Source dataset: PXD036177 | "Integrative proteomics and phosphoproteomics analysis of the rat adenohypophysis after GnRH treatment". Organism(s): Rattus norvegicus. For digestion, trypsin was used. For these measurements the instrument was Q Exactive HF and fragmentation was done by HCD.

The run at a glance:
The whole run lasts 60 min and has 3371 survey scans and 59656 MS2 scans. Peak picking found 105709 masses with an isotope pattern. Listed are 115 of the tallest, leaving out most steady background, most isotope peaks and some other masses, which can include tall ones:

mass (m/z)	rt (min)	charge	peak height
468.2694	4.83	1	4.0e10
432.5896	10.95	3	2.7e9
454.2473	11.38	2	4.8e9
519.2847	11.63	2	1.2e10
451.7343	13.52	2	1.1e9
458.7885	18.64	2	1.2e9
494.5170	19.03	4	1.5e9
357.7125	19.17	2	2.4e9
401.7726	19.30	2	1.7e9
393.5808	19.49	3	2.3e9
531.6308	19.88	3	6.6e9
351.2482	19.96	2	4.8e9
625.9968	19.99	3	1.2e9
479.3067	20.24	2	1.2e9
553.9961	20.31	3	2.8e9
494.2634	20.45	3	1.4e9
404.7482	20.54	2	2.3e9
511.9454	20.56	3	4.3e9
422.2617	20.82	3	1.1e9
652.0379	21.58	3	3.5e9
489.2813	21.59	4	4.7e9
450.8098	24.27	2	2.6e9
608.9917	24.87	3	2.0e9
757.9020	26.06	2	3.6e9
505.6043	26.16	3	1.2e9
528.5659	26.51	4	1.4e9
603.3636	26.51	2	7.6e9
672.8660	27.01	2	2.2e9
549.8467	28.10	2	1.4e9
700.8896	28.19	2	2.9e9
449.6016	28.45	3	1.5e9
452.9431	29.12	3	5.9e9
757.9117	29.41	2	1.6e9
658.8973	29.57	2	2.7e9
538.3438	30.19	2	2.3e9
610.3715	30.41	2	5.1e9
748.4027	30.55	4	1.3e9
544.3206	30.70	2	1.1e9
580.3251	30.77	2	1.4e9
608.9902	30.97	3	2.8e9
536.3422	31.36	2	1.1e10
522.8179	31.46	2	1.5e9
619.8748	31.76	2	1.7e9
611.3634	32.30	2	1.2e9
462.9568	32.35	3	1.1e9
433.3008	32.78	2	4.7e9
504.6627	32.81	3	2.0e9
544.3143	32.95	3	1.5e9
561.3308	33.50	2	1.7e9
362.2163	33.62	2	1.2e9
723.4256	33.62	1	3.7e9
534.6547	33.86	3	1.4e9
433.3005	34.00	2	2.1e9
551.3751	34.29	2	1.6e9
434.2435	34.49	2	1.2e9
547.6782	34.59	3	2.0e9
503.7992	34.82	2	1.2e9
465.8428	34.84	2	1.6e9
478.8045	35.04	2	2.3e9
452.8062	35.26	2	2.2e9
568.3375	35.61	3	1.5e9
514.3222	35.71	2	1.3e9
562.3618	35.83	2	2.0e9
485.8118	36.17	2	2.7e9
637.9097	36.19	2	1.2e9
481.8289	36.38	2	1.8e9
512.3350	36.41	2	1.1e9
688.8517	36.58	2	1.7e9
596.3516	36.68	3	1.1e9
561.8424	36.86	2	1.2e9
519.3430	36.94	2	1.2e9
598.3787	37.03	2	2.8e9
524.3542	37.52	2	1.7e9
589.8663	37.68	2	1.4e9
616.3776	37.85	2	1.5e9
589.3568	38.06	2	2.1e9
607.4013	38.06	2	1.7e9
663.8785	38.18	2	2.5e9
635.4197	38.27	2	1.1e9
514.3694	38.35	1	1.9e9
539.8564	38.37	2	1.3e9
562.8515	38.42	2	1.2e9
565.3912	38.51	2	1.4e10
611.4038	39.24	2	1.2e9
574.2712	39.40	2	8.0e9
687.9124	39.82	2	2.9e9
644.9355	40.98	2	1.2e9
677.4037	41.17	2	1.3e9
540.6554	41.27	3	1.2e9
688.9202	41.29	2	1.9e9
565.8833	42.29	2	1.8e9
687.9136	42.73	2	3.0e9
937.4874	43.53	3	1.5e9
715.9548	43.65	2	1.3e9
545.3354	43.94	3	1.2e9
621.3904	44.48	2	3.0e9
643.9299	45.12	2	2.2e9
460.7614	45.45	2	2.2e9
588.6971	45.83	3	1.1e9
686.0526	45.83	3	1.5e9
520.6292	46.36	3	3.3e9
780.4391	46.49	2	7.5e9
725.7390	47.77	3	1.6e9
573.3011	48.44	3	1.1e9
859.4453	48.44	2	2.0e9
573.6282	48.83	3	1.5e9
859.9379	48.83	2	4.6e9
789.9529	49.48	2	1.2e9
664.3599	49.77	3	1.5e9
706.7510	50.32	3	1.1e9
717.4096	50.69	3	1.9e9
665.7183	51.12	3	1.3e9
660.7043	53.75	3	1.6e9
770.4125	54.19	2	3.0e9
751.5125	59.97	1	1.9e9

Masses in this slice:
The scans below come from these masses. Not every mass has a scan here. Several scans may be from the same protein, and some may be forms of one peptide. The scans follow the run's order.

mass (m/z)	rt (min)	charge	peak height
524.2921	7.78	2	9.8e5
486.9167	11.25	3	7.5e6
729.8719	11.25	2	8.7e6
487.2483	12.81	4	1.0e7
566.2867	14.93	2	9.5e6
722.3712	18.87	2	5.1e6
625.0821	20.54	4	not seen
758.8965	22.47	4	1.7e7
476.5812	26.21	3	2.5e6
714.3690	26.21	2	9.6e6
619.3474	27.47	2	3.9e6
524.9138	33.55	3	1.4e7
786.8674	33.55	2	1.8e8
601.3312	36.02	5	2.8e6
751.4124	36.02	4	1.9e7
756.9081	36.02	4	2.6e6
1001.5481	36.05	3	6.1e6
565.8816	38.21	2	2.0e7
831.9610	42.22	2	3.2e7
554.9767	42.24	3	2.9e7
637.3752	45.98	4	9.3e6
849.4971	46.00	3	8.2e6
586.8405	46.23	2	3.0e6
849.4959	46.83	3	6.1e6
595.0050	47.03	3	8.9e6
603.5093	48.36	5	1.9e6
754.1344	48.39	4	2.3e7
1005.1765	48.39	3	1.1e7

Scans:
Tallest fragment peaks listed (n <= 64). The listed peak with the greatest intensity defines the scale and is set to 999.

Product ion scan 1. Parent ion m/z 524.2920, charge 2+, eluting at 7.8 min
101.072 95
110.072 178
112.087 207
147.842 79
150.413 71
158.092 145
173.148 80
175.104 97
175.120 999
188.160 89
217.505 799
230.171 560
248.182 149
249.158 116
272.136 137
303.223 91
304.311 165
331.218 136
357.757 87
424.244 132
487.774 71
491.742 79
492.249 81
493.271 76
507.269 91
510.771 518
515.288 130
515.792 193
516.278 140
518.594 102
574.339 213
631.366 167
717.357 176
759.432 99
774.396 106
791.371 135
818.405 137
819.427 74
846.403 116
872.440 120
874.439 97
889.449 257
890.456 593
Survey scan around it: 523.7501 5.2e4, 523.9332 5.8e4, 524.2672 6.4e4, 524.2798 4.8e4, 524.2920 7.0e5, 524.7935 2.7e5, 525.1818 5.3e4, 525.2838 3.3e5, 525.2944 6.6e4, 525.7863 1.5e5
Matched peaks: {"175.120": "y1 +R", "717.357": "y7", "331.218": "b1 +[TMT6plex]-T", "574.339": "b4 +GSV", "631.366": "b5 +G", "759.432": "b6 +Q", "158.092": "y1-17", "272.136": "y2-17", "303.223": "a1", "515.288": "parent-18^2", "101.072": "imm(Q)", "112.087": "imm(R-17)", "230.171": "tag ion"}
Sequence: [TMT6plex]-TGSVGQNR
Est. probability: 95%
Protein: SUMO-activating enzyme subunit 1 (Sae1, Q6AXQ0)

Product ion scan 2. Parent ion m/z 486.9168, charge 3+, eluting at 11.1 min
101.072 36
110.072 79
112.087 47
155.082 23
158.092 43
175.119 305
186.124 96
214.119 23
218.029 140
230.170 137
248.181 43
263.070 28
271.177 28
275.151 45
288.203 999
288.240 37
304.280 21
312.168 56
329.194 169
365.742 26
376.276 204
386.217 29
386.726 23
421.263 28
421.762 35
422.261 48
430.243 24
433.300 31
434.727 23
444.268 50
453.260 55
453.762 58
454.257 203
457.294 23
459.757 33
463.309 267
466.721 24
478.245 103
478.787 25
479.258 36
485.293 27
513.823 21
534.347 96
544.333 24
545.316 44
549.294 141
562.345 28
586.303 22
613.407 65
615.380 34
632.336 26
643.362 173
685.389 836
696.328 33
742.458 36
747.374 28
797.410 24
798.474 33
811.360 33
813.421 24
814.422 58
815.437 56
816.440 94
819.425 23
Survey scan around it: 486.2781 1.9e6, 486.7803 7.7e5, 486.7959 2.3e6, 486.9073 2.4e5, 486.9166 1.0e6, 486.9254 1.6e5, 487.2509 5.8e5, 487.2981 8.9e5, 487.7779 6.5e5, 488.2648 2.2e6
Matched peaks: {"376.276": "y1 +K[TMT6plex]", "463.309": "y2 +S", "534.347": "y3 +A", "549.294": "b3 +[TMT6plex]-M[Oxidation]TA", "696.328": "b4 +M[Oxidation]", "811.360": "b5 +D", "485.293": "b3-64", "230.170": "tag ion"}
Sequence: [TMT6plex]-M[Oxidation]TAM[Oxidation]DNASK[TMT6plex]
Est. probability: 99%
Protein: ATP synthase F(1) complex subunit gamma, mitochondrial (Atp5f1c, P35435)

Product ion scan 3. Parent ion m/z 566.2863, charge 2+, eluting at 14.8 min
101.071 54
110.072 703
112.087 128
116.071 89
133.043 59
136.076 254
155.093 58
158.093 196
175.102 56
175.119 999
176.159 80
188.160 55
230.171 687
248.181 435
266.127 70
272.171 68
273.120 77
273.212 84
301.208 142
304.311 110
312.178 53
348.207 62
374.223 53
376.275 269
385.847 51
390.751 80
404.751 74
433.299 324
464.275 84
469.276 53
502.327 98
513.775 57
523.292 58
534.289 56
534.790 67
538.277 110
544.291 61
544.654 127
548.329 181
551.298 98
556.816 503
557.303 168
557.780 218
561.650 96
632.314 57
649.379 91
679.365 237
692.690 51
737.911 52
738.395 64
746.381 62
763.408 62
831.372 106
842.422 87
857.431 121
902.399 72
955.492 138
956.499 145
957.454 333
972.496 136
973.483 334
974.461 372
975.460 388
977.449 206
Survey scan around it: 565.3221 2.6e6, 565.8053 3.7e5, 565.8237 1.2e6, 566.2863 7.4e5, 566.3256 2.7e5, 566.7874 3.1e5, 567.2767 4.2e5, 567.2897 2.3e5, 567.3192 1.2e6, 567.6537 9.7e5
Matched peaks: {"175.119": "y1 +R", "831.372": "y6", "301.208": "b1 +[TMT6plex]-A", "464.275": "b2 +Y", "551.298": "b3 +S", "679.365": "b4 +Q", "842.422": "b5 +Y", "957.454": "b6 +D", "158.093": "y1-17", "273.120": "y2-17", "273.212": "a1", "557.780": "parent-17^2", "101.071": "imm(Q)", "112.087": "imm(R-17)", "136.076": "imm(Y)", "230.171": "tag ion"}
Sequence: [TMT6plex]-AYSQYDR
Est. probability: 99%
Protein: Angiopoietin-1 (Angpt1, F1LSB2) (or a close relative)

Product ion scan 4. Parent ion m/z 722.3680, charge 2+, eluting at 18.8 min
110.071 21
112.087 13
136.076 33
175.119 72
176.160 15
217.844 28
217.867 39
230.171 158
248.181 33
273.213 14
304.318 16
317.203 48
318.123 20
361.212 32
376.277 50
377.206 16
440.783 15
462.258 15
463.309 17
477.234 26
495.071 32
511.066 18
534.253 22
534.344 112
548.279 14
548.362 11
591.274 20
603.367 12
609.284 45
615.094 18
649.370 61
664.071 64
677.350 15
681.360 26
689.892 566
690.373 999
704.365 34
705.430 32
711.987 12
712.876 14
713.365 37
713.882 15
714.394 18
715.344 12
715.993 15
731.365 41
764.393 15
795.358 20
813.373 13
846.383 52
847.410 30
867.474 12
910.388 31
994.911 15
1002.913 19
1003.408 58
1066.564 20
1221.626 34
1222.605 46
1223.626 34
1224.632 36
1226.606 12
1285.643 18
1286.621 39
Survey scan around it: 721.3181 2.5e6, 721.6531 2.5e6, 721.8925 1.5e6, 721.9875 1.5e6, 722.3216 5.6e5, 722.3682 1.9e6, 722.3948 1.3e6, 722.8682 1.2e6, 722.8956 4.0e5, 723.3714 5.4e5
Against scan 2, this peptide measures about 15.01 Da lighter. Shared peaks include that scan's y1, y2 and y3.
Matched peaks: {"376.277": "y1 +K[TMT6plex]", "463.309": "y2 +S", "534.344": "y3 +A", "649.370": "y4 +N[Deamidated]", "764.393": "y5 +D", "361.212": "b1 +[TMT6plex]-M", "462.258": "b2 +T", "795.358": "b5 +AM[Oxidation]D", "910.388": "b6 +N[Deamidated]", "731.365": "b5-64", "846.383": "b6-64", "713.365": "parent-18^2", "230.171": "tag ion"}
Sequence: [TMT6plex]-MTAM[Oxidation]DN[Deamidated]ASK[TMT6plex]
Est. probability: 85%
Protein: ATP synthase F(1) complex subunit gamma, mitochondrial (Atp5f1c, P35435)

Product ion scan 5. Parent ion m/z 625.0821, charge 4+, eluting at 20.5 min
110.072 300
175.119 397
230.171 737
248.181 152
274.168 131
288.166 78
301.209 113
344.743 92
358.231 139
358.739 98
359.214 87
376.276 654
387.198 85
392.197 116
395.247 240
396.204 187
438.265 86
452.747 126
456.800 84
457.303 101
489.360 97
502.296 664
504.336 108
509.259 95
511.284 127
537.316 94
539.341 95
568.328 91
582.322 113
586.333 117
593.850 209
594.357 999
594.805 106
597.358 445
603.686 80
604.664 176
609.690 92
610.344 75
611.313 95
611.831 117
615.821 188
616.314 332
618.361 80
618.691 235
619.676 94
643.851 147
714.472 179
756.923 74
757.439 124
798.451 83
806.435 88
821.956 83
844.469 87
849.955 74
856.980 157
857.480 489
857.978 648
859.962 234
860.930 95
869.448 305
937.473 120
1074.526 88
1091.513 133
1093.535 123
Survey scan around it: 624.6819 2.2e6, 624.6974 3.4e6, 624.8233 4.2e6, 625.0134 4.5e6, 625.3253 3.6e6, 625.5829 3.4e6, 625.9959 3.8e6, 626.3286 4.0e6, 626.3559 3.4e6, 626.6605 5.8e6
Matched peaks: {"376.276": "y1 +K[TMT6plex]", "504.336": "y2 +Q", "714.472": "y4 +PL", "611.831": "y8^2", "438.265": "b2 +[TMT6plex]-HA", "288.166": "b3^2 +H", "396.204": "b5^2 +SE", "452.747": "b6^2 +I", "857.480": "y5-17", "387.198": "b5-18^2", "110.072": "imm(H)", "230.171": "tag ion"}
Sequence: [TMT6plex]-HAHSEILEEPHNC[Carbamidomethyl]PLQK[TMT6plex]
Est. probability: 99%
Protein: CST complex subunit CTC1 (Ctc1, A0A8I6AE77)

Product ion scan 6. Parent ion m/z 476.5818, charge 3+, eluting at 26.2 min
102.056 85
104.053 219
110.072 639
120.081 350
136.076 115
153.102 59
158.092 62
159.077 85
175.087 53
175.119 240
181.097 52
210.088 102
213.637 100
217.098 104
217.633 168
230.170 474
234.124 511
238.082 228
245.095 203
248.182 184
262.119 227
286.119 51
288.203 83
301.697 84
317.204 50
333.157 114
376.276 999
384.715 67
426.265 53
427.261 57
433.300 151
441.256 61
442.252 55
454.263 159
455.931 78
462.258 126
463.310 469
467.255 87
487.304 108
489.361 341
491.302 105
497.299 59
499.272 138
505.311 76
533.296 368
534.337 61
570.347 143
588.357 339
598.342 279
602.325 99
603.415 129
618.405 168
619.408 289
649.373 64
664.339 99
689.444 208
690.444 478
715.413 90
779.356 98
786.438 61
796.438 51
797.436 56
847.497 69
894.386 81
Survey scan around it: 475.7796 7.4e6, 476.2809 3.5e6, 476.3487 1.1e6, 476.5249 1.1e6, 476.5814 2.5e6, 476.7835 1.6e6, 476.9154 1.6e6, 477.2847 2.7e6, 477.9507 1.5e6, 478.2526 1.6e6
Against scan 4, this peptide measures about 16.00 Da lighter. The peaks in common include scan 4's b2, y1, y2, y3 and y4. Shifted by that mass: scan 4's b5 to 779.356, b6 to 894.386.
Matched peaks: {"376.276": "y1 +K[TMT6plex]", "463.310": "y2 +S", "534.337": "y3 +A", "649.373": "y4 +N[Deamidated]", "462.258": "b2 +[TMT6plex]-MT", "533.296": "b3 +A", "664.339": "b4 +M", "779.356": "b5 +D", "894.386": "b6 +N[Deamidated]", "104.053": "imm(M)", "230.170": "tag ion"}
Sequence: [TMT6plex]-MTAMDN[Deamidated]ASK[TMT6plex]
Est. probability: 99%
Protein: ATP synthase F(1) complex subunit gamma, mitochondrial (Atp5f1c, P35435)

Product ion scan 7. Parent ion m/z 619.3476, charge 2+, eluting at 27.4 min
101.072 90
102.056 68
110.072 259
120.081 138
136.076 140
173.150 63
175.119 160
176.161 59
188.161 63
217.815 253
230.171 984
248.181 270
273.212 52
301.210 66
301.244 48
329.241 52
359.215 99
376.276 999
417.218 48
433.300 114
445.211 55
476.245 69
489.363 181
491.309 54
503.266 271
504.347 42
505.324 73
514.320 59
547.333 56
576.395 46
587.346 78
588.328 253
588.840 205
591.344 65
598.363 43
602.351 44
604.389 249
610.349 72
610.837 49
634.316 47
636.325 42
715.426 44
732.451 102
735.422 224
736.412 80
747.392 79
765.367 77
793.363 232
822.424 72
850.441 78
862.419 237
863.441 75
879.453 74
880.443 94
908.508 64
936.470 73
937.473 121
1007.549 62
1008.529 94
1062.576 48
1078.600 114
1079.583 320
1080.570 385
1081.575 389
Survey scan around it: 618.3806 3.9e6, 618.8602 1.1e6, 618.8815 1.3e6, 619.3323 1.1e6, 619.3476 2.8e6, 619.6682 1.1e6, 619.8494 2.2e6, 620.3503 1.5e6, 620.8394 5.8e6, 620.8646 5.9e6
Matched peaks: {"376.276": "y1 +K[TMT6plex]", "491.309": "y2 +D", "604.389": "y3 +I", "735.422": "y4 +M", "850.441": "y5 +D", "937.473": "y6 +S", "301.210": "b1 +[TMT6plex]-A", "503.266": "b3 +SD", "634.316": "b4 +M", "747.392": "b5 +I", "862.419": "b6 +D", "359.215": "y4-18^2", "417.218": "y5-17^2", "273.212": "a1", "610.349": "parent-18^2", "610.837": "parent-17^2", "230.171": "tag ion"}
Sequence: [TMT6plex]-ASDMIDK[TMT6plex]
Est. probability: 99%
Protein: ATP synthase F(1) complex subunit gamma, mitochondrial (Atp5f1c, P35435)

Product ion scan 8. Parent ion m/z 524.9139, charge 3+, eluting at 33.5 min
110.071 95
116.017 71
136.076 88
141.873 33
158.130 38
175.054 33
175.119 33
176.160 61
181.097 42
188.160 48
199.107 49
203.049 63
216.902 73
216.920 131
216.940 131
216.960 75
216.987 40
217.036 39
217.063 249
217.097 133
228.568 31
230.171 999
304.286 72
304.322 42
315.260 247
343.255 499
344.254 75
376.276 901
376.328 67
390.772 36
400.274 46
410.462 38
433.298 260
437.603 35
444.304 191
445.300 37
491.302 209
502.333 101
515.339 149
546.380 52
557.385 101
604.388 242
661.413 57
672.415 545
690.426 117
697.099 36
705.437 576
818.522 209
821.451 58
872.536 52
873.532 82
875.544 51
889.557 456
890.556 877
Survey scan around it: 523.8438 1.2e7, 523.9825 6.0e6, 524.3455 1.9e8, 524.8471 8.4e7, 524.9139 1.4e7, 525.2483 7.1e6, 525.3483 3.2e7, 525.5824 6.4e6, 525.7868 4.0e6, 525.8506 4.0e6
Matched peaks: {"376.276": "y1 +K[TMT6plex]", "433.298": "y2 +G", "546.380": "y3 +L", "661.413": "y4 +D", "821.451": "y5 +C[Carbamidomethyl]", "203.049": "b1 +[Acetyl]-C[Carbamidomethyl]", "175.054": "a1", "136.076": "imm(Y)", "230.171": "tag ion"}
Sequence: [Acetyl]-C[Carbamidomethyl]STPTYC[Carbamidomethyl]DLGK[TMT6plex]
Est. probability: 99%
Protein: Non-selective voltage-gated ion channel VDAC3 (Vdac3, Q9R1Z0)

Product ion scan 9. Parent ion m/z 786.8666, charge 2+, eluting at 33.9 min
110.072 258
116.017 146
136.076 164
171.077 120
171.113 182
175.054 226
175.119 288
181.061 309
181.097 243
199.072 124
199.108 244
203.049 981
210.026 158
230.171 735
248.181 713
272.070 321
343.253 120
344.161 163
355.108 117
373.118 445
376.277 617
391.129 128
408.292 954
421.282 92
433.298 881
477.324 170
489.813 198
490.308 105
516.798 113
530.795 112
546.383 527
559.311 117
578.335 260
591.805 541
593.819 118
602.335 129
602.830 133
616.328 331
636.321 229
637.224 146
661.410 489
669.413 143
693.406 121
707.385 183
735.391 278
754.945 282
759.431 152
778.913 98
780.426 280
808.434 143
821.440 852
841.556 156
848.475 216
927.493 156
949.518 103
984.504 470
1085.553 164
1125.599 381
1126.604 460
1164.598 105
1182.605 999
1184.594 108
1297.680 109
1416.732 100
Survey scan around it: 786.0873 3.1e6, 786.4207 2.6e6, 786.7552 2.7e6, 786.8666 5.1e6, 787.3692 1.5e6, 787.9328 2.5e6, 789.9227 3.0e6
Same neutral mass as scan 8, in a different charge state and at about the same time. Shared peaks include that scan's b1, y1, y2, y3, y4 and y5.
Matched peaks: {"376.277": "y1 +K[TMT6plex]", "433.298": "y2 +G", "546.383": "y3 +L", "661.410": "y4 +D", "821.440": "y5 +C[Carbamidomethyl]", "984.504": "y6 +Y", "1085.553": "y7 +T", "1182.605": "y8 +P", "591.805": "y8^2", "203.049": "b1 +[Acetyl]-C[Carbamidomethyl]", "391.129": "b3 +ST", "1164.598": "y8-18", "272.070": "b2-18", "373.118": "b3-18", "175.054": "a1", "171.113": "int. LG", "181.097": "int. TP-18", "199.108": "int. TP", "136.076": "imm(Y)", "230.171": "tag ion"}
Sequence: [Acetyl]-C[Carbamidomethyl]STPTYC[Carbamidomethyl]DLGK[TMT6plex]
Est. probability: 99%
Protein: Non-selective voltage-gated ion channel VDAC3 (Vdac3, Q9R1Z0)

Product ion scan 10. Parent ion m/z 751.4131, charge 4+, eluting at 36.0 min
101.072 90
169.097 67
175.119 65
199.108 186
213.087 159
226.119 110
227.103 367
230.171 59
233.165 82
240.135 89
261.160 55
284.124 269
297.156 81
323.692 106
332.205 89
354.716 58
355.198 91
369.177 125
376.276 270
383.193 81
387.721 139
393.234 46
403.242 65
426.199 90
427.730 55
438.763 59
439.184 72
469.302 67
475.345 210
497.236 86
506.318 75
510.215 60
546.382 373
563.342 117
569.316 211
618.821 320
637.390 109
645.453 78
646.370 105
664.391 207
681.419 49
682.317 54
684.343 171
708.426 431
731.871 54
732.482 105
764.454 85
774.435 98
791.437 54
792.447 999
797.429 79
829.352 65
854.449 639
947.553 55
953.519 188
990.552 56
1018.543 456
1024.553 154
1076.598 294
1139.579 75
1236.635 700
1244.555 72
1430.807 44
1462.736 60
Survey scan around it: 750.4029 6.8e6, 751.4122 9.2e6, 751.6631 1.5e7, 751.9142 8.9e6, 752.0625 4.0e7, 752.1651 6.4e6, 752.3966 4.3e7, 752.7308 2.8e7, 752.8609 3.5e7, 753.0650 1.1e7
Matched peaks: {"376.276": "y1 +K[TMT6plex]", "475.345": "y2 +V", "546.382": "y3 +A", "645.453": "y4 +V", "732.482": "y5 +S", "1430.807": "y12", "469.302": "b3 +[TMT6plex]-APA", "637.390": "b5 +PA", "708.426": "b6 +A", "947.553": "b9 +PAA", "1076.598": "b10 +E", "240.135": "int. APA", "297.156": "int. PQA", "355.198": "int. PVAS", "369.177": "int. PAAE", "426.199": "int. AEPQ", "497.236": "int. PQAEA", "101.072": "imm(Q)", "230.171": "tag ion"}
Sequence: [TMT6plex]-APAPAAPAAEPQAEAPVASSEQSVAVK[TMT6plex]
Est. probability: 90%
Protein: Brain acid soluble protein 1 (Basp1, Q05175)
Likely interfering peptide: [TMT6plex]-YLGTQPEPDAVGLDSGHIR (3+), giving y1 175.119, b2 506.318, b3 563.342, y5 569.316, b4 664.391, y6 684.343, b5 792.447, y7 797.429, y8 854.449, y9 953.519, b7 1018.543, y10 1024.553, y11 1139.579, y12 1236.635, y14 1462.736

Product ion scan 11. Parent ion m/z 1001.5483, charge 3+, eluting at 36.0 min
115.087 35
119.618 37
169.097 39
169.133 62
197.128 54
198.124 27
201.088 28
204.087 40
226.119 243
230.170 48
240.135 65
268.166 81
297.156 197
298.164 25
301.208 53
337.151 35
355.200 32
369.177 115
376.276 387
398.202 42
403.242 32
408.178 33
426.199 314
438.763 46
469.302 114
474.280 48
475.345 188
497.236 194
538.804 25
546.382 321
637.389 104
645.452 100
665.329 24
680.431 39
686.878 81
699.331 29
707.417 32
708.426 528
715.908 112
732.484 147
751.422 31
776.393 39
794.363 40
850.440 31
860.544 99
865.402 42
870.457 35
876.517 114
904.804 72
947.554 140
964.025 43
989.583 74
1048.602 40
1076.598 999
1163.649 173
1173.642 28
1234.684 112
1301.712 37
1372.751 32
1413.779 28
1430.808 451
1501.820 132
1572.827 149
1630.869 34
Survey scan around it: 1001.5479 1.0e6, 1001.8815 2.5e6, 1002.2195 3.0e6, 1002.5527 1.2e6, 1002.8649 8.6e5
Same neutral mass as scan 10, at another charge and at about the same time. The peaks in common include scan 10's b9, b10, y1, y2, y3, y4, y5 and y12.
Matched peaks: {"376.276": "y1 +K[TMT6plex]", "475.345": "y2 +V", "546.382": "y3 +A", "645.452": "y4 +V", "732.484": "y5 +S", "860.544": "y6 +Q", "989.583": "y7 +E", "1163.649": "y9 +SS", "1234.684": "y10 +A", "1430.808": "y12 +PV", "715.908": "y12^2", "751.422": "y13^2 +A", "964.025": "y17^2", "301.208": "b1 +[TMT6plex]-A", "469.302": "b3 +PA", "637.389": "b5 +PA", "708.426": "b6 +A", "876.517": "b8 +PA", "947.554": "b9 +A", "1076.598": "b10 +E", "1173.642": "b11 +P", "1301.712": "b12 +Q", "1372.751": "b13 +A", "1572.827": "b15 +EA", "1413.779": "y12-17", "680.431": "a6", "1048.602": "a10", "1501.820": "parent^2", "169.097": "int. PA", "169.133": "int. PV-28", "197.128": "int. PV", "198.124": "int. PQ-28", "201.088": "int. AE", "226.119": "int. PQ", "240.135": "int. APA", "268.166": "int. APV", "297.156": "int. PQA", "355.200": "int. PVAS", "369.177": "int. PAAE", "426.199": "int. AEPQ", "497.236": "int. PQAEA", "230.170": "tag ion"}
Sequence: [TMT6plex]-APAPAAPAAEPQAEAPVASSEQSVAVK[TMT6plex]
Est. probability: 99%
Protein: Brain acid soluble protein 1 (Basp1, Q05175)

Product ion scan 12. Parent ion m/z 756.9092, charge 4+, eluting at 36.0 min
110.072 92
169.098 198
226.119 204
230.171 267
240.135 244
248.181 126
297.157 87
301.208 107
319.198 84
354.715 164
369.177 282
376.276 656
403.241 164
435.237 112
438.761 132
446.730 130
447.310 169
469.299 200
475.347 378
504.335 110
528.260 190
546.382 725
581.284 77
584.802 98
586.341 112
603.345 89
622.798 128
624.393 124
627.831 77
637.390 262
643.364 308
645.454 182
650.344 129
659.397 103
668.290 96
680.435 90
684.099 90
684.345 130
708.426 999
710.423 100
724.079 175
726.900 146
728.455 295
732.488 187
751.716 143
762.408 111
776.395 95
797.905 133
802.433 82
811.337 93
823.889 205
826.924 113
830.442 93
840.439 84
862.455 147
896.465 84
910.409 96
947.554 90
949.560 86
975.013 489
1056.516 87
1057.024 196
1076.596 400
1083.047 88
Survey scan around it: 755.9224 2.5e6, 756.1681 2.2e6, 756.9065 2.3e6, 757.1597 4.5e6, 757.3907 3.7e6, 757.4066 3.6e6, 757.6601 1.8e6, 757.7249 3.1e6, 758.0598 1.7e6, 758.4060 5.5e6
Matched peaks: none
Sequence: none found

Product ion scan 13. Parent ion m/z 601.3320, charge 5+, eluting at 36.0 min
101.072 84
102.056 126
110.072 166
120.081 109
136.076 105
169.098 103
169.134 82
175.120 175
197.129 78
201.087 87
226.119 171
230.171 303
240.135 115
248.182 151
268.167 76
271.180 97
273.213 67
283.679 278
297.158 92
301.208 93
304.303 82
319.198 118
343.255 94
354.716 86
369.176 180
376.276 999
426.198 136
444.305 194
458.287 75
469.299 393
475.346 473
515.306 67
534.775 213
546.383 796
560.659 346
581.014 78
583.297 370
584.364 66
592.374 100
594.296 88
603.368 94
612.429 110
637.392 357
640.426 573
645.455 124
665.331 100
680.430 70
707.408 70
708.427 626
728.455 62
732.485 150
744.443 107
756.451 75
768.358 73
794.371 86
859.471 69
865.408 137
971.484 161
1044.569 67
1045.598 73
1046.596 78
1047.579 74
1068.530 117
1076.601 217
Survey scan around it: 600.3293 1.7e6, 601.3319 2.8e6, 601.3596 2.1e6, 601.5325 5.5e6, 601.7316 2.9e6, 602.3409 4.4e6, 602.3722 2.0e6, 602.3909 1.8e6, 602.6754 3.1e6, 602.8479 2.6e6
The same neutral mass as scan 10, in a different charge state and at about the same time. The peaks in common include scan 10's b5, b6, b10, y1, y2, y3, y4 and y5.
Matched peaks: {"376.276": "y1 +K[TMT6plex]", "475.346": "y2 +V", "546.383": "y3 +A", "645.455": "y4 +V", "732.485": "y5 +S", "301.208": "b1 +[TMT6plex]-A", "469.299": "b3 +PA", "637.392": "b5 +PA", "708.427": "b6 +A", "1076.601": "b10", "273.213": "a1", "680.430": "a6", "240.135": "int. APA", "268.167": "int. APV", "297.158": "int. PQA", "369.176": "int. PAAE", "426.198": "int. AEPQ", "101.072": "imm(Q)", "102.056": "imm(E)", "230.171": "tag ion"}
Sequence: [TMT6plex]-APAPAAPAAEPQAEAPVASSEQSVAVK[TMT6plex]
Est. probability: 90%
Protein: Brain acid soluble protein 1 (Basp1, Q05175)

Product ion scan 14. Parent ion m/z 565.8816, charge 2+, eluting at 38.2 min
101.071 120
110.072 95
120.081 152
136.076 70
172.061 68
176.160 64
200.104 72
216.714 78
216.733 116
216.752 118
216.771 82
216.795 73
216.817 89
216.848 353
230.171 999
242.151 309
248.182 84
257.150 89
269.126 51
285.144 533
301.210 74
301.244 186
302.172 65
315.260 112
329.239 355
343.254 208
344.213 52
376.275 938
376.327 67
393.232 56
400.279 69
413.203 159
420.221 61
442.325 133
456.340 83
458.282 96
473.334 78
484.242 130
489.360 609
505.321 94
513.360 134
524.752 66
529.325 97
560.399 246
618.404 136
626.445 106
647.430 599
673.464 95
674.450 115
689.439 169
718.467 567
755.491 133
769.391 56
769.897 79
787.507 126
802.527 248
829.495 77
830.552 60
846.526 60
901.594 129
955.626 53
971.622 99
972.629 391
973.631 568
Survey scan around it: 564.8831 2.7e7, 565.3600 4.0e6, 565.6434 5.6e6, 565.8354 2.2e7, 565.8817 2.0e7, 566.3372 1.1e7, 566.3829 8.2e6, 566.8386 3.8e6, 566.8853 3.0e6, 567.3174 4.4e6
Matched peaks: none
Sequence: unassigned

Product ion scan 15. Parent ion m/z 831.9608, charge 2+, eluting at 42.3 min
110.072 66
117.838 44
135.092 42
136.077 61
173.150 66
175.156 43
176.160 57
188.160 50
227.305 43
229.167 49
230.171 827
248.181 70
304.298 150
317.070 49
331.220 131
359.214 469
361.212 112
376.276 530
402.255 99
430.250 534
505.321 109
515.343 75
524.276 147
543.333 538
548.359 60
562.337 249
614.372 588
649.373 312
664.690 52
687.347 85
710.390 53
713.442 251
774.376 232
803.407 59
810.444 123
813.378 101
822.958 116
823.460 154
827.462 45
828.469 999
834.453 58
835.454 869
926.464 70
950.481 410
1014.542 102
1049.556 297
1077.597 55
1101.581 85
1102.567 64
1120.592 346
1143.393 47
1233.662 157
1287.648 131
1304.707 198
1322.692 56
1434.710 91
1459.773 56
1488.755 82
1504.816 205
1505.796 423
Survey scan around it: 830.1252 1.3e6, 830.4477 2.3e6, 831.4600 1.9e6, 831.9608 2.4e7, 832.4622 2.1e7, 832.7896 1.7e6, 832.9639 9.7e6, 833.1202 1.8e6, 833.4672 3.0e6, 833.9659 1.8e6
Matched peaks: {"376.276": "y1 +K[TMT6plex]", "505.321": "y2 +E", "562.337": "y3 +G", "649.373": "y4 +S", "835.454": "y5 +W", "950.481": "y6 +D", "1049.556": "y7 +V", "1120.592": "y8 +A", "1233.662": "y9 +L", "1304.707": "y10 +A", "359.214": "b1 +[TMT6plex]-E", "430.250": "b2 +A", "543.333": "b3 +L", "614.372": "b4 +A", "713.442": "b5 +V", "828.469": "b6 +D", "1014.542": "b7 +W", "1101.581": "b8 +S", "1287.648": "b10 +GE", "1102.567": "y8-18", "331.220": "a1", "402.255": "a2", "515.343": "a3", "822.958": "parent-18^2", "230.171": "tag ion", "823.460": "parent-18^2 isotope"}
Sequence: [TMT6plex]-EALAVDWSGEK[TMT6plex]
Est. probability: 99%
Protein: SUMO-activating enzyme subunit 1 (Sae1, Q6AXQ0)

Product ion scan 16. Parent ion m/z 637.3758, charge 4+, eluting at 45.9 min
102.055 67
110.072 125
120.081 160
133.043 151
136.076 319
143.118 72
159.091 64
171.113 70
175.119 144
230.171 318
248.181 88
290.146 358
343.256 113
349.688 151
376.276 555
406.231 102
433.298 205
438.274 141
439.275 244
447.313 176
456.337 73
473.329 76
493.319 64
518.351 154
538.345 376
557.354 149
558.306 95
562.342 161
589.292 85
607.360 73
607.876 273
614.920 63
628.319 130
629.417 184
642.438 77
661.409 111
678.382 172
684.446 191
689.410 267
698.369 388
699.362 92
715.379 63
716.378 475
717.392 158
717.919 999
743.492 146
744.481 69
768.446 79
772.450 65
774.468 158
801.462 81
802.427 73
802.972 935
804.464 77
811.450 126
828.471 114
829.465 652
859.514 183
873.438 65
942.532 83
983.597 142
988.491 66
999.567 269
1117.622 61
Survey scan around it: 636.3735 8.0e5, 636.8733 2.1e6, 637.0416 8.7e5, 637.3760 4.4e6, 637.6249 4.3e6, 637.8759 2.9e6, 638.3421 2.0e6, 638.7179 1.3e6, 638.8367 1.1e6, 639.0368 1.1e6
Matched peaks: {"376.276": "y1 +K[TMT6plex]", "629.417": "y4 +PGV", "493.319": "y7^2 +SLR", "557.354": "y8^2 +Q", "607.876": "y9^2 +T", "689.410": "y10^2 +Y", "717.919": "y11^2 +G", "774.468": "y12^2 +L", "802.972": "y13^2 +G", "859.514": "y14^2 +I", "558.306": "b3 +[TMT6plex]-VNN[Deamidated]", "716.378": "b5 +AS", "829.465": "b6 +L", "999.567": "b8 +IG", "698.369": "b5-18", "699.362": "b5-17", "811.450": "b6-18", "143.118": "int. IG-28", "171.113": "int. IG", "136.076": "imm(Y)", "230.171": "tag ion"}
Sequence: [TMT6plex]-VNN[Deamidated]ASLIGLGYTQSLRPGVK[TMT6plex]
Est. probability: 55%
Other possibilities: [TMT6plex]-VN[Deamidated]NASLIGLGYTQSLRPGVK[TMT6plex] - 45%
The fragments leave the site open.
Protein: Non-selective voltage-gated ion channel VDAC3 (Vdac3, Q9R1Z0)

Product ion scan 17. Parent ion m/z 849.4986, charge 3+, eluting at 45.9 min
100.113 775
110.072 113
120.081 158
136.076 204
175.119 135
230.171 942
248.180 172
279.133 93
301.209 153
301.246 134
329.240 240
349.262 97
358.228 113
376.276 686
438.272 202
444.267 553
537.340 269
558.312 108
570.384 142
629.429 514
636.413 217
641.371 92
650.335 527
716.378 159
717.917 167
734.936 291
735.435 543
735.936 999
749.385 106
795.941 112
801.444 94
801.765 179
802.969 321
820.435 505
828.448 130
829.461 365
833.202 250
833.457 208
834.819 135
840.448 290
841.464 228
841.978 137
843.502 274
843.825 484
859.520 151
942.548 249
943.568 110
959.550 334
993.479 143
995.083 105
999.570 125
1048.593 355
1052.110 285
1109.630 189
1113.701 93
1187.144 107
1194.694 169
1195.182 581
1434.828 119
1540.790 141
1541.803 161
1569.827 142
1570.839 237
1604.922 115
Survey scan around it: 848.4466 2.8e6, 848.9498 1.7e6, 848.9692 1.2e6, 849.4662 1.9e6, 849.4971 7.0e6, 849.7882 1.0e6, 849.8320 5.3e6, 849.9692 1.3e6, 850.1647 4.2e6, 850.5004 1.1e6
Matched peaks: {"376.276": "y1 +K[TMT6plex]", "629.429": "y4 +PGV", "1113.701": "y8", "1434.828": "y11 +GYT", "717.917": "y11^2", "1604.922": "y13 +GL", "802.969": "y13^2", "859.520": "y14^2 +I", "995.083": "y17^2 +ASL", "1052.110": "y18^2 +N", "1109.630": "y19^2 +N[Deamidated]", "329.240": "b1 +[TMT6plex]-V", "444.267": "b2 +N[Deamidated]", "558.312": "b3 +N", "716.378": "b5 +AS", "829.461": "b6 +L", "942.548": "b7 +I", "999.570": "b8 +G", "959.550": "b16^2", "301.246": "a1", "843.502": "parent-18^3", "843.825": "parent-17^3", "136.076": "imm(Y)", "230.171": "tag ion"}
Sequence: [TMT6plex]-VN[Deamidated]NASLIGLGYTQSLRPGVK[TMT6plex]
Est. probability: 98%
Protein: Non-selective voltage-gated ion channel VDAC3 (Vdac3, Q9R1Z0)

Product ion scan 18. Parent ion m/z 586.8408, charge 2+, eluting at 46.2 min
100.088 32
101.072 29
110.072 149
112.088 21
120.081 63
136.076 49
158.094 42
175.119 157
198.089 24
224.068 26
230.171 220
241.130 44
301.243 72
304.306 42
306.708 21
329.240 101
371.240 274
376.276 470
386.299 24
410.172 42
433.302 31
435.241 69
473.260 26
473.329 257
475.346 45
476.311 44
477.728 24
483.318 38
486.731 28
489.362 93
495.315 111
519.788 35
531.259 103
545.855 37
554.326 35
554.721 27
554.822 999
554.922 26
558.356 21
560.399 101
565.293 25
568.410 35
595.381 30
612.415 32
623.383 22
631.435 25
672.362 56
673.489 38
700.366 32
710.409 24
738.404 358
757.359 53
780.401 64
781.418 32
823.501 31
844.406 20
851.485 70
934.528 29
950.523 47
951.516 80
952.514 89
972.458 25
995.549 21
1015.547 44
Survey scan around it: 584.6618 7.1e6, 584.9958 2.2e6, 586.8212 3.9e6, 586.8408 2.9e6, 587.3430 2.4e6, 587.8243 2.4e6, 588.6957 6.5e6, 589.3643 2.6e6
Matched peaks: none
Sequence: no reliable match

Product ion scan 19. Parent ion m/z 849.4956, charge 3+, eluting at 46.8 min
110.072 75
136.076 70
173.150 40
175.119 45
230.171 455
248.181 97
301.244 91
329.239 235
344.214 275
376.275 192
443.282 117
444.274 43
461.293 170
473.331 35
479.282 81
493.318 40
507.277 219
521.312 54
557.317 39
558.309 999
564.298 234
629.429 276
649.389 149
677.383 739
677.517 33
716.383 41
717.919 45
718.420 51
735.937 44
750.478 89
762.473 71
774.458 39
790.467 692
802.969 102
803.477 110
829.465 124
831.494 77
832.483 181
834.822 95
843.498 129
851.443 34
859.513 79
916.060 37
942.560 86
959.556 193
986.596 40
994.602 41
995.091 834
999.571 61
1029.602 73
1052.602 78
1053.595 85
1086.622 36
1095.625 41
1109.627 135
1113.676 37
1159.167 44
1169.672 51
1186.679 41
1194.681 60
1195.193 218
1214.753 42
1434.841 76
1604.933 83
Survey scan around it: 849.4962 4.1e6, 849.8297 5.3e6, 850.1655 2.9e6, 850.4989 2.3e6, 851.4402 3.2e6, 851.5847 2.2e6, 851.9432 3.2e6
Same precursor as scan 17. A modification may sit on another residue here, which would move the fragments between the two sites. Recurring here: scan 17's y4, y11, y11^2, y13, y13^2, y14^2, y17^2 and y19^2.
Matched peaks: {"376.275": "y1 +K[TMT6plex]", "629.429": "y4 +PGV", "493.318": "y7^2 +SLR", "1214.753": "y9 +TQ", "1434.841": "y11 +GY", "717.919": "y11^2", "774.458": "y12^2 +L", "1604.933": "y13 +G", "802.969": "y13^2", "859.513": "y14^2 +I", "916.060": "y15^2 +L", "995.091": "y17^2 +AS", "1052.602": "y18^2 +N[Deamidated]", "1109.627": "y19^2 +N", "329.239": "b1 +[TMT6plex]-V", "443.282": "b2 +N", "558.309": "b3 +N[Deamidated]", "716.383": "b5 +AS", "829.465": "b6 +L", "942.560": "b7 +I", "999.571": "b8 +G", "1169.672": "b10 +LG", "1095.625": "b9-17", "301.244": "a1", "843.498": "parent-18^3", "136.076": "imm(Y)", "230.171": "tag ion", "718.420": "y11^2 isotope", "803.477": "y13^2 isotope"}
Sequence: [TMT6plex]-VNN[Deamidated]ASLIGLGYTQSLRPGVK[TMT6plex]
Est. probability: 98%
Protein: Non-selective voltage-gated ion channel VDAC3 (Vdac3, Q9R1Z0)

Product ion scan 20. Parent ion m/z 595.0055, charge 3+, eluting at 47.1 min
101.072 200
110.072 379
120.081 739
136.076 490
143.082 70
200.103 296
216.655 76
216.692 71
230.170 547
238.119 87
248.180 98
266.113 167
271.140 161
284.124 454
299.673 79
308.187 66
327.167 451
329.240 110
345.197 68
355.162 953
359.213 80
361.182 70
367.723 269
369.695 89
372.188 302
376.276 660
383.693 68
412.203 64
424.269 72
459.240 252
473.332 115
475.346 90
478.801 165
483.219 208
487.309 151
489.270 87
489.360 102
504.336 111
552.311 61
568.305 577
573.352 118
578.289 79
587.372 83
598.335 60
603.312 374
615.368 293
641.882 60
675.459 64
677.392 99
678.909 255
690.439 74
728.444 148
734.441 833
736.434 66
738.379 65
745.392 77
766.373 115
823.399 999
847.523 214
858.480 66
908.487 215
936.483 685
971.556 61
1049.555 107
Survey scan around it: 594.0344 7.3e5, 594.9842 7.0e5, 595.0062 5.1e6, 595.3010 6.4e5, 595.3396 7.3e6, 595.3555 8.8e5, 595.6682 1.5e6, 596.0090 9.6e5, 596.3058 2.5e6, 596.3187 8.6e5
Matched peaks: {"376.276": "y1 +K[TMT6plex]", "504.336": "y2 +Q", "587.372": "y3 +T[Dehydrated]", "734.441": "y4 +F", "367.723": "y4^2", "847.523": "y5 +I", "424.269": "y5^2", "329.240": "b1 +[TMT6plex]-V", "489.270": "b2 +C[Carbamidomethyl]", "603.312": "b3 +N", "766.373": "b4 +Y", "823.399": "b5 +G", "936.483": "b6 +L", "487.309": "y2-17", "359.213": "y4-17^2", "738.379": "a4", "908.487": "a6", "101.072": "imm(Q)", "120.081": "imm(F)", "136.076": "imm(Y)", "230.170": "tag ion"}
Sequence: [TMT6plex]-VC[Carbamidomethyl]NYGLIFT[Dehydrated]QK[TMT6plex]
Est. probability: 90%
Protein: Non-selective voltage-gated ion channel VDAC3 (Vdac3, Q9R1Z0)

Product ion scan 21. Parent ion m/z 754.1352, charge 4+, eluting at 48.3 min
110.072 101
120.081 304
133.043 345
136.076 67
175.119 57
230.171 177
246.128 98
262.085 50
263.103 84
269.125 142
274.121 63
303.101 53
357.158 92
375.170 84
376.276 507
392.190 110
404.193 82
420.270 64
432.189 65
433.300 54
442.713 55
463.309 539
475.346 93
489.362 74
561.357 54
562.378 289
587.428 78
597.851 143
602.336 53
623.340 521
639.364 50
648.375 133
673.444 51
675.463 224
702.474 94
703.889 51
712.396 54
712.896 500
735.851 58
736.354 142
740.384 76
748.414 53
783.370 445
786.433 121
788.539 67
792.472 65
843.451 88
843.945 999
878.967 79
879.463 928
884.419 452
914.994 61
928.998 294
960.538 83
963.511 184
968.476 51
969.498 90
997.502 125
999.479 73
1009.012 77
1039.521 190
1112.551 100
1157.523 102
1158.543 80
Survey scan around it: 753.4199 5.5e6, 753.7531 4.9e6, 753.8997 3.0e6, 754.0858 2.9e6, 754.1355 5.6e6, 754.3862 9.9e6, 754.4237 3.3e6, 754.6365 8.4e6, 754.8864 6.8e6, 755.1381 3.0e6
Matched peaks: {"376.276": "y1 +K[TMT6plex]", "463.309": "y2 +S", "623.340": "y3 +C[Carbamidomethyl]", "783.370": "y4 +C[Carbamidomethyl]", "392.190": "y4^2", "884.419": "y5 +T", "442.713": "y5^2", "997.502": "y6 +L", "1157.523": "y7 +C[Carbamidomethyl]", "587.428": "b1 +[TMT6plex]-K[TMT6plex]", "597.851": "b6^2", "648.375": "b7^2 +T", "712.896": "b8^2 +E", "786.433": "b9^2 +F", "843.945": "b10^2 +D", "879.463": "b11^2 +A", "928.998": "b12^2 +V", "1009.012": "b13^2 +C[Carbamidomethyl]", "639.364": "b7-18^2", "703.889": "b8-18^2", "246.128": "int. C[Carbamidomethyl]L-28", "262.085": "int. TC[Carbamidomethyl]", "263.103": "int. FD", "274.121": "int. C[Carbamidomethyl]L", "357.158": "int. C[Carbamidomethyl]LT-18", "375.170": "int. C[Carbamidomethyl]LT", "120.081": "imm(F)", "133.043": "imm(C(cam))", "230.171": "tag ion"}
Sequence: [TMT6plex]-K[TMT6plex]PESFFTEFDAVC[Carbamidomethyl]LTC[Carbamidomethyl]C[Carbamidomethyl]SK[TMT6plex]
Est. probability: 99%
Protein: SUMO-activating enzyme subunit 1 (Sae1, Q6AXQ0)

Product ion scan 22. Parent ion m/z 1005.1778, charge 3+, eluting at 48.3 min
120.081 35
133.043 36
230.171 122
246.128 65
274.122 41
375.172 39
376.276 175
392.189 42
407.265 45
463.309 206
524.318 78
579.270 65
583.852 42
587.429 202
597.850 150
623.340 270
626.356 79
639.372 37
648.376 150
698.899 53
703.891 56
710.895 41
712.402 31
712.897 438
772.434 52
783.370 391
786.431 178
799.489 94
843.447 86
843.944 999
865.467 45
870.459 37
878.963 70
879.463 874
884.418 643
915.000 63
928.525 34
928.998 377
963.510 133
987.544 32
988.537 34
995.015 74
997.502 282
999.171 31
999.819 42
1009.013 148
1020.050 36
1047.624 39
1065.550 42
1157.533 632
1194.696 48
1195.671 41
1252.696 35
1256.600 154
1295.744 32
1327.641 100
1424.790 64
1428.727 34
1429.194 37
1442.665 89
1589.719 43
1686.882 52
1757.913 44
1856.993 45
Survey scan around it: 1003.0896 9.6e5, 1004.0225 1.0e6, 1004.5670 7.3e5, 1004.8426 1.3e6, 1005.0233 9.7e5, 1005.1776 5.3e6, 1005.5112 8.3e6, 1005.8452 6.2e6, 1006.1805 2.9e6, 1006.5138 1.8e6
Same neutral mass as scan 21, at another charge and at about the same time. The peaks in common include that scan's y1, y2, y3, y4, y4^2, y5, y6 and y7.
Matched peaks: {"376.276": "y1 +K[TMT6plex]", "463.309": "y2 +S", "623.340": "y3 +C[Carbamidomethyl]", "783.370": "y4 +C[Carbamidomethyl]", "392.189": "y4^2", "884.418": "y5 +T", "997.502": "y6 +L", "1157.533": "y7 +C[Carbamidomethyl]", "579.270": "y7^2", "1256.600": "y8 +V", "1327.641": "y9 +A", "1442.665": "y10 +D", "587.429": "b1 +[TMT6plex]-K[TMT6plex]", "407.265": "b3^2 +PE", "1047.624": "b5 +SF", "524.318": "b5^2", "1194.696": "b6 +F", "597.850": "b6^2", "1295.744": "b7 +T", "648.376": "b7^2", "1424.790": "b8 +E", "712.897": "b8^2", "786.431": "b9^2 +F", "1686.882": "b10 +D", "843.944": "b10^2", "1757.913": "b11 +A", "879.463": "b11^2", "1856.993": "b12 +V", "928.998": "b12^2", "1009.013": "b13^2 +C[Carbamidomethyl]", "1065.550": "b14^2 +L", "639.372": "b7-18^2", "703.891": "b8-18^2", "870.459": "b11-18^2", "999.171": "parent-18^3", "246.128": "int. C[Carbamidomethyl]L-28", "274.122": "int. C[Carbamidomethyl]L", "375.172": "int. C[Carbamidomethyl]LT", "120.081": "imm(F)", "133.043": "imm(C(cam))", "230.171": "tag ion"}
Sequence: [TMT6plex]-K[TMT6plex]PESFFTEFDAVC[Carbamidomethyl]LTC[Carbamidomethyl]C[Carbamidomethyl]SK[TMT6plex]
Est. probability: 99%
Protein: SUMO-activating enzyme subunit 1 (Sae1, Q6AXQ0)

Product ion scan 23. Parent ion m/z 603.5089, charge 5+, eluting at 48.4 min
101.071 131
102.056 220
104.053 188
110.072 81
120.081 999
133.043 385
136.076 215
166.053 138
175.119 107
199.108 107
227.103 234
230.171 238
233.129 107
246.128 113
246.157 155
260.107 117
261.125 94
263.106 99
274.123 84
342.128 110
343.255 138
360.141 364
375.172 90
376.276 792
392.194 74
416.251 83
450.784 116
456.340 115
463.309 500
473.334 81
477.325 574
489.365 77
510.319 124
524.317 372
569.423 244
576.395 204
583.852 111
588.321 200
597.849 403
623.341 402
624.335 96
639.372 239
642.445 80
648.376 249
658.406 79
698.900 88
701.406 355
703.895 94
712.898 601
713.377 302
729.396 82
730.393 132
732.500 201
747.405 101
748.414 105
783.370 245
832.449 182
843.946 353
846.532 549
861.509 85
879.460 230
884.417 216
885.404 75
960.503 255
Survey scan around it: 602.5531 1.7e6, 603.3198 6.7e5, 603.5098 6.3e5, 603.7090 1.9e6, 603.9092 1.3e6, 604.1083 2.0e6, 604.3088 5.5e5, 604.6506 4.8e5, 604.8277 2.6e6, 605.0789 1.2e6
Same neutral mass as scan 22, in a different charge state and at about the same time. Recurring here: scan 22's b10^2, b11^2, y1, y2, y3, y4, y4^2 and y5.
Matched peaks: {"376.276": "y1 +K[TMT6plex]", "463.309": "y2 +S", "623.341": "y3 +C[Carbamidomethyl]", "783.370": "y4 +C[Carbamidomethyl]", "392.194": "y4^2", "884.417": "y5 +T", "450.784": "b4^2", "524.317": "b5^2 +F", "597.849": "b6^2 +F", "648.376": "b7^2 +T", "712.898": "b8^2 +E", "843.946": "b10^2 +FD", "879.460": "b11^2 +A", "639.372": "b7-18^2", "703.895": "b8-18^2", "199.108": "int. PE-28", "227.103": "int. PE", "246.128": "int. C[Carbamidomethyl]L-28", "260.107": "int. VC[Carbamidomethyl]", "263.106": "int. FD", "274.123": "int. C[Carbamidomethyl]L", "375.172": "int. C[Carbamidomethyl]LT", "102.056": "imm(E)", "120.081": "imm(F)", "133.043": "imm(C(cam))", "230.171": "tag ion"}
Sequence: [TMT6plex]-K[TMT6plex]PESFFTEFDAVC[Carbamidomethyl]LTC[Carbamidomethyl]C[Carbamidomethyl]SK[TMT6plex]
Est. probability: 99%
Protein: SUMO-activating enzyme subunit 1 (Sae1, Q6AXQ0)

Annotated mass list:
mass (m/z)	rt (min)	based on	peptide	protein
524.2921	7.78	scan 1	[TMT6plex]-TGSVGQNR	Sae1
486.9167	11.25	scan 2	[TMT6plex]-M[Oxidation]TAM[Oxidation]DNASK[TMT6plex]	Atp5f1c
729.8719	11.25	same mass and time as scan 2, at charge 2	[TMT6plex]-M[Oxidation]TAM[Oxidation]DNASK[TMT6plex]	Atp5f1c
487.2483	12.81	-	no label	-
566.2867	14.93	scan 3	[TMT6plex]-AYSQYDR	Angpt1 (or a close relative)
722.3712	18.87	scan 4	[TMT6plex]-MTAM[Oxidation]DN[Deamidated]ASK[TMT6plex]	Atp5f1c
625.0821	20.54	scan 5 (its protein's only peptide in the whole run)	[TMT6plex]-HAHSEILEEPHNC[Carbamidomethyl]PLQK[TMT6plex]	Ctc1 (rests on one peptide)
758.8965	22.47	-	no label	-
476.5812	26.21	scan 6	[TMT6plex]-MTAMDN[Deamidated]ASK[TMT6plex]	Atp5f1c
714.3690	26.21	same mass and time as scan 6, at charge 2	[TMT6plex]-MTAMDN[Deamidated]ASK[TMT6plex]	Atp5f1c
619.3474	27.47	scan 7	[TMT6plex]-ASDMIDK[TMT6plex]	Atp5f1c
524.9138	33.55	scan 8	[Acetyl]-C[Carbamidomethyl]STPTYC[Carbamidomethyl]DLGK[TMT6plex]	Vdac3
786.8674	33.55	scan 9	[Acetyl]-C[Carbamidomethyl]STPTYC[Carbamidomethyl]DLGK[TMT6plex]	Vdac3
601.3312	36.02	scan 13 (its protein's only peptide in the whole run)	[TMT6plex]-APAPAAPAAEPQAEAPVASSEQSVAVK[TMT6plex]	Basp1 (rests on one peptide)
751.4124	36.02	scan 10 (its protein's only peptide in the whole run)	[TMT6plex]-APAPAAPAAEPQAEAPVASSEQSVAVK[TMT6plex]	Basp1 (rests on one peptide)
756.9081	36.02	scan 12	no label	-
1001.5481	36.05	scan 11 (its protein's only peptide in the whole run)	[TMT6plex]-APAPAAPAAEPQAEAPVASSEQSVAVK[TMT6plex]	Basp1 (rests on one peptide)
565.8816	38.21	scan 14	no label	-
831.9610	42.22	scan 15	[TMT6plex]-EALAVDWSGEK[TMT6plex]	Sae1
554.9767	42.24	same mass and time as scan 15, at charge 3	[TMT6plex]-EALAVDWSGEK[TMT6plex]	Sae1
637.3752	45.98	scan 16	[TMT6plex]-VNN[Deamidated]ASLIGLGYTQSLRPGVK[TMT6plex] (site uncertain)	Vdac3
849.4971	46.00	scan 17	[TMT6plex]-VN[Deamidated]NASLIGLGYTQSLRPGVK[TMT6plex]	Vdac3
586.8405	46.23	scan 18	no label	-
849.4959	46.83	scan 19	[TMT6plex]-VNN[Deamidated]ASLIGLGYTQSLRPGVK[TMT6plex]	Vdac3
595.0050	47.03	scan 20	[TMT6plex]-VC[Carbamidomethyl]NYGLIFT[Dehydrated]QK[TMT6plex]	Vdac3
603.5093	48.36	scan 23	[TMT6plex]-K[TMT6plex]PESFFTEFDAVC[Carbamidomethyl]LTC[Carbamidomethyl]C[Carbamidomethyl]SK[TMT6plex]	Sae1
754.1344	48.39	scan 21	[TMT6plex]-K[TMT6plex]PESFFTEFDAVC[Carbamidomethyl]LTC[Carbamidomethyl]C[Carbamidomethyl]SK[TMT6plex]	Sae1
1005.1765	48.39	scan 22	[TMT6plex]-K[TMT6plex]PESFFTEFDAVC[Carbamidomethyl]LTC[Carbamidomethyl]C[Carbamidomethyl]SK[TMT6plex]	Sae1

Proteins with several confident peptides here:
- Scans 1, 15, 21, 22 and 23: 3 peptides of SUMO-activating enzyme subunit 1 (Sae1, Q6AXQ0). These scans cover residues 87-94, 121-139 and 221-231 of its 349 residues.
- Scans 2, 4, 6 and 7: 2 peptides of ATP synthase F(1) complex subunit gamma, mitochondrial (Atp5f1c, P35435). These scans cover residues 229-237 and 239-245 of its 273 residues.
- Scans 8, 9, 16, 17, 19 and 20: 3 peptides of Non-selective voltage-gated ion channel VDAC3 (Vdac3, Q9R1Z0). These scans cover residues 2-12, 64-74 and 237-256 of its 283 residues.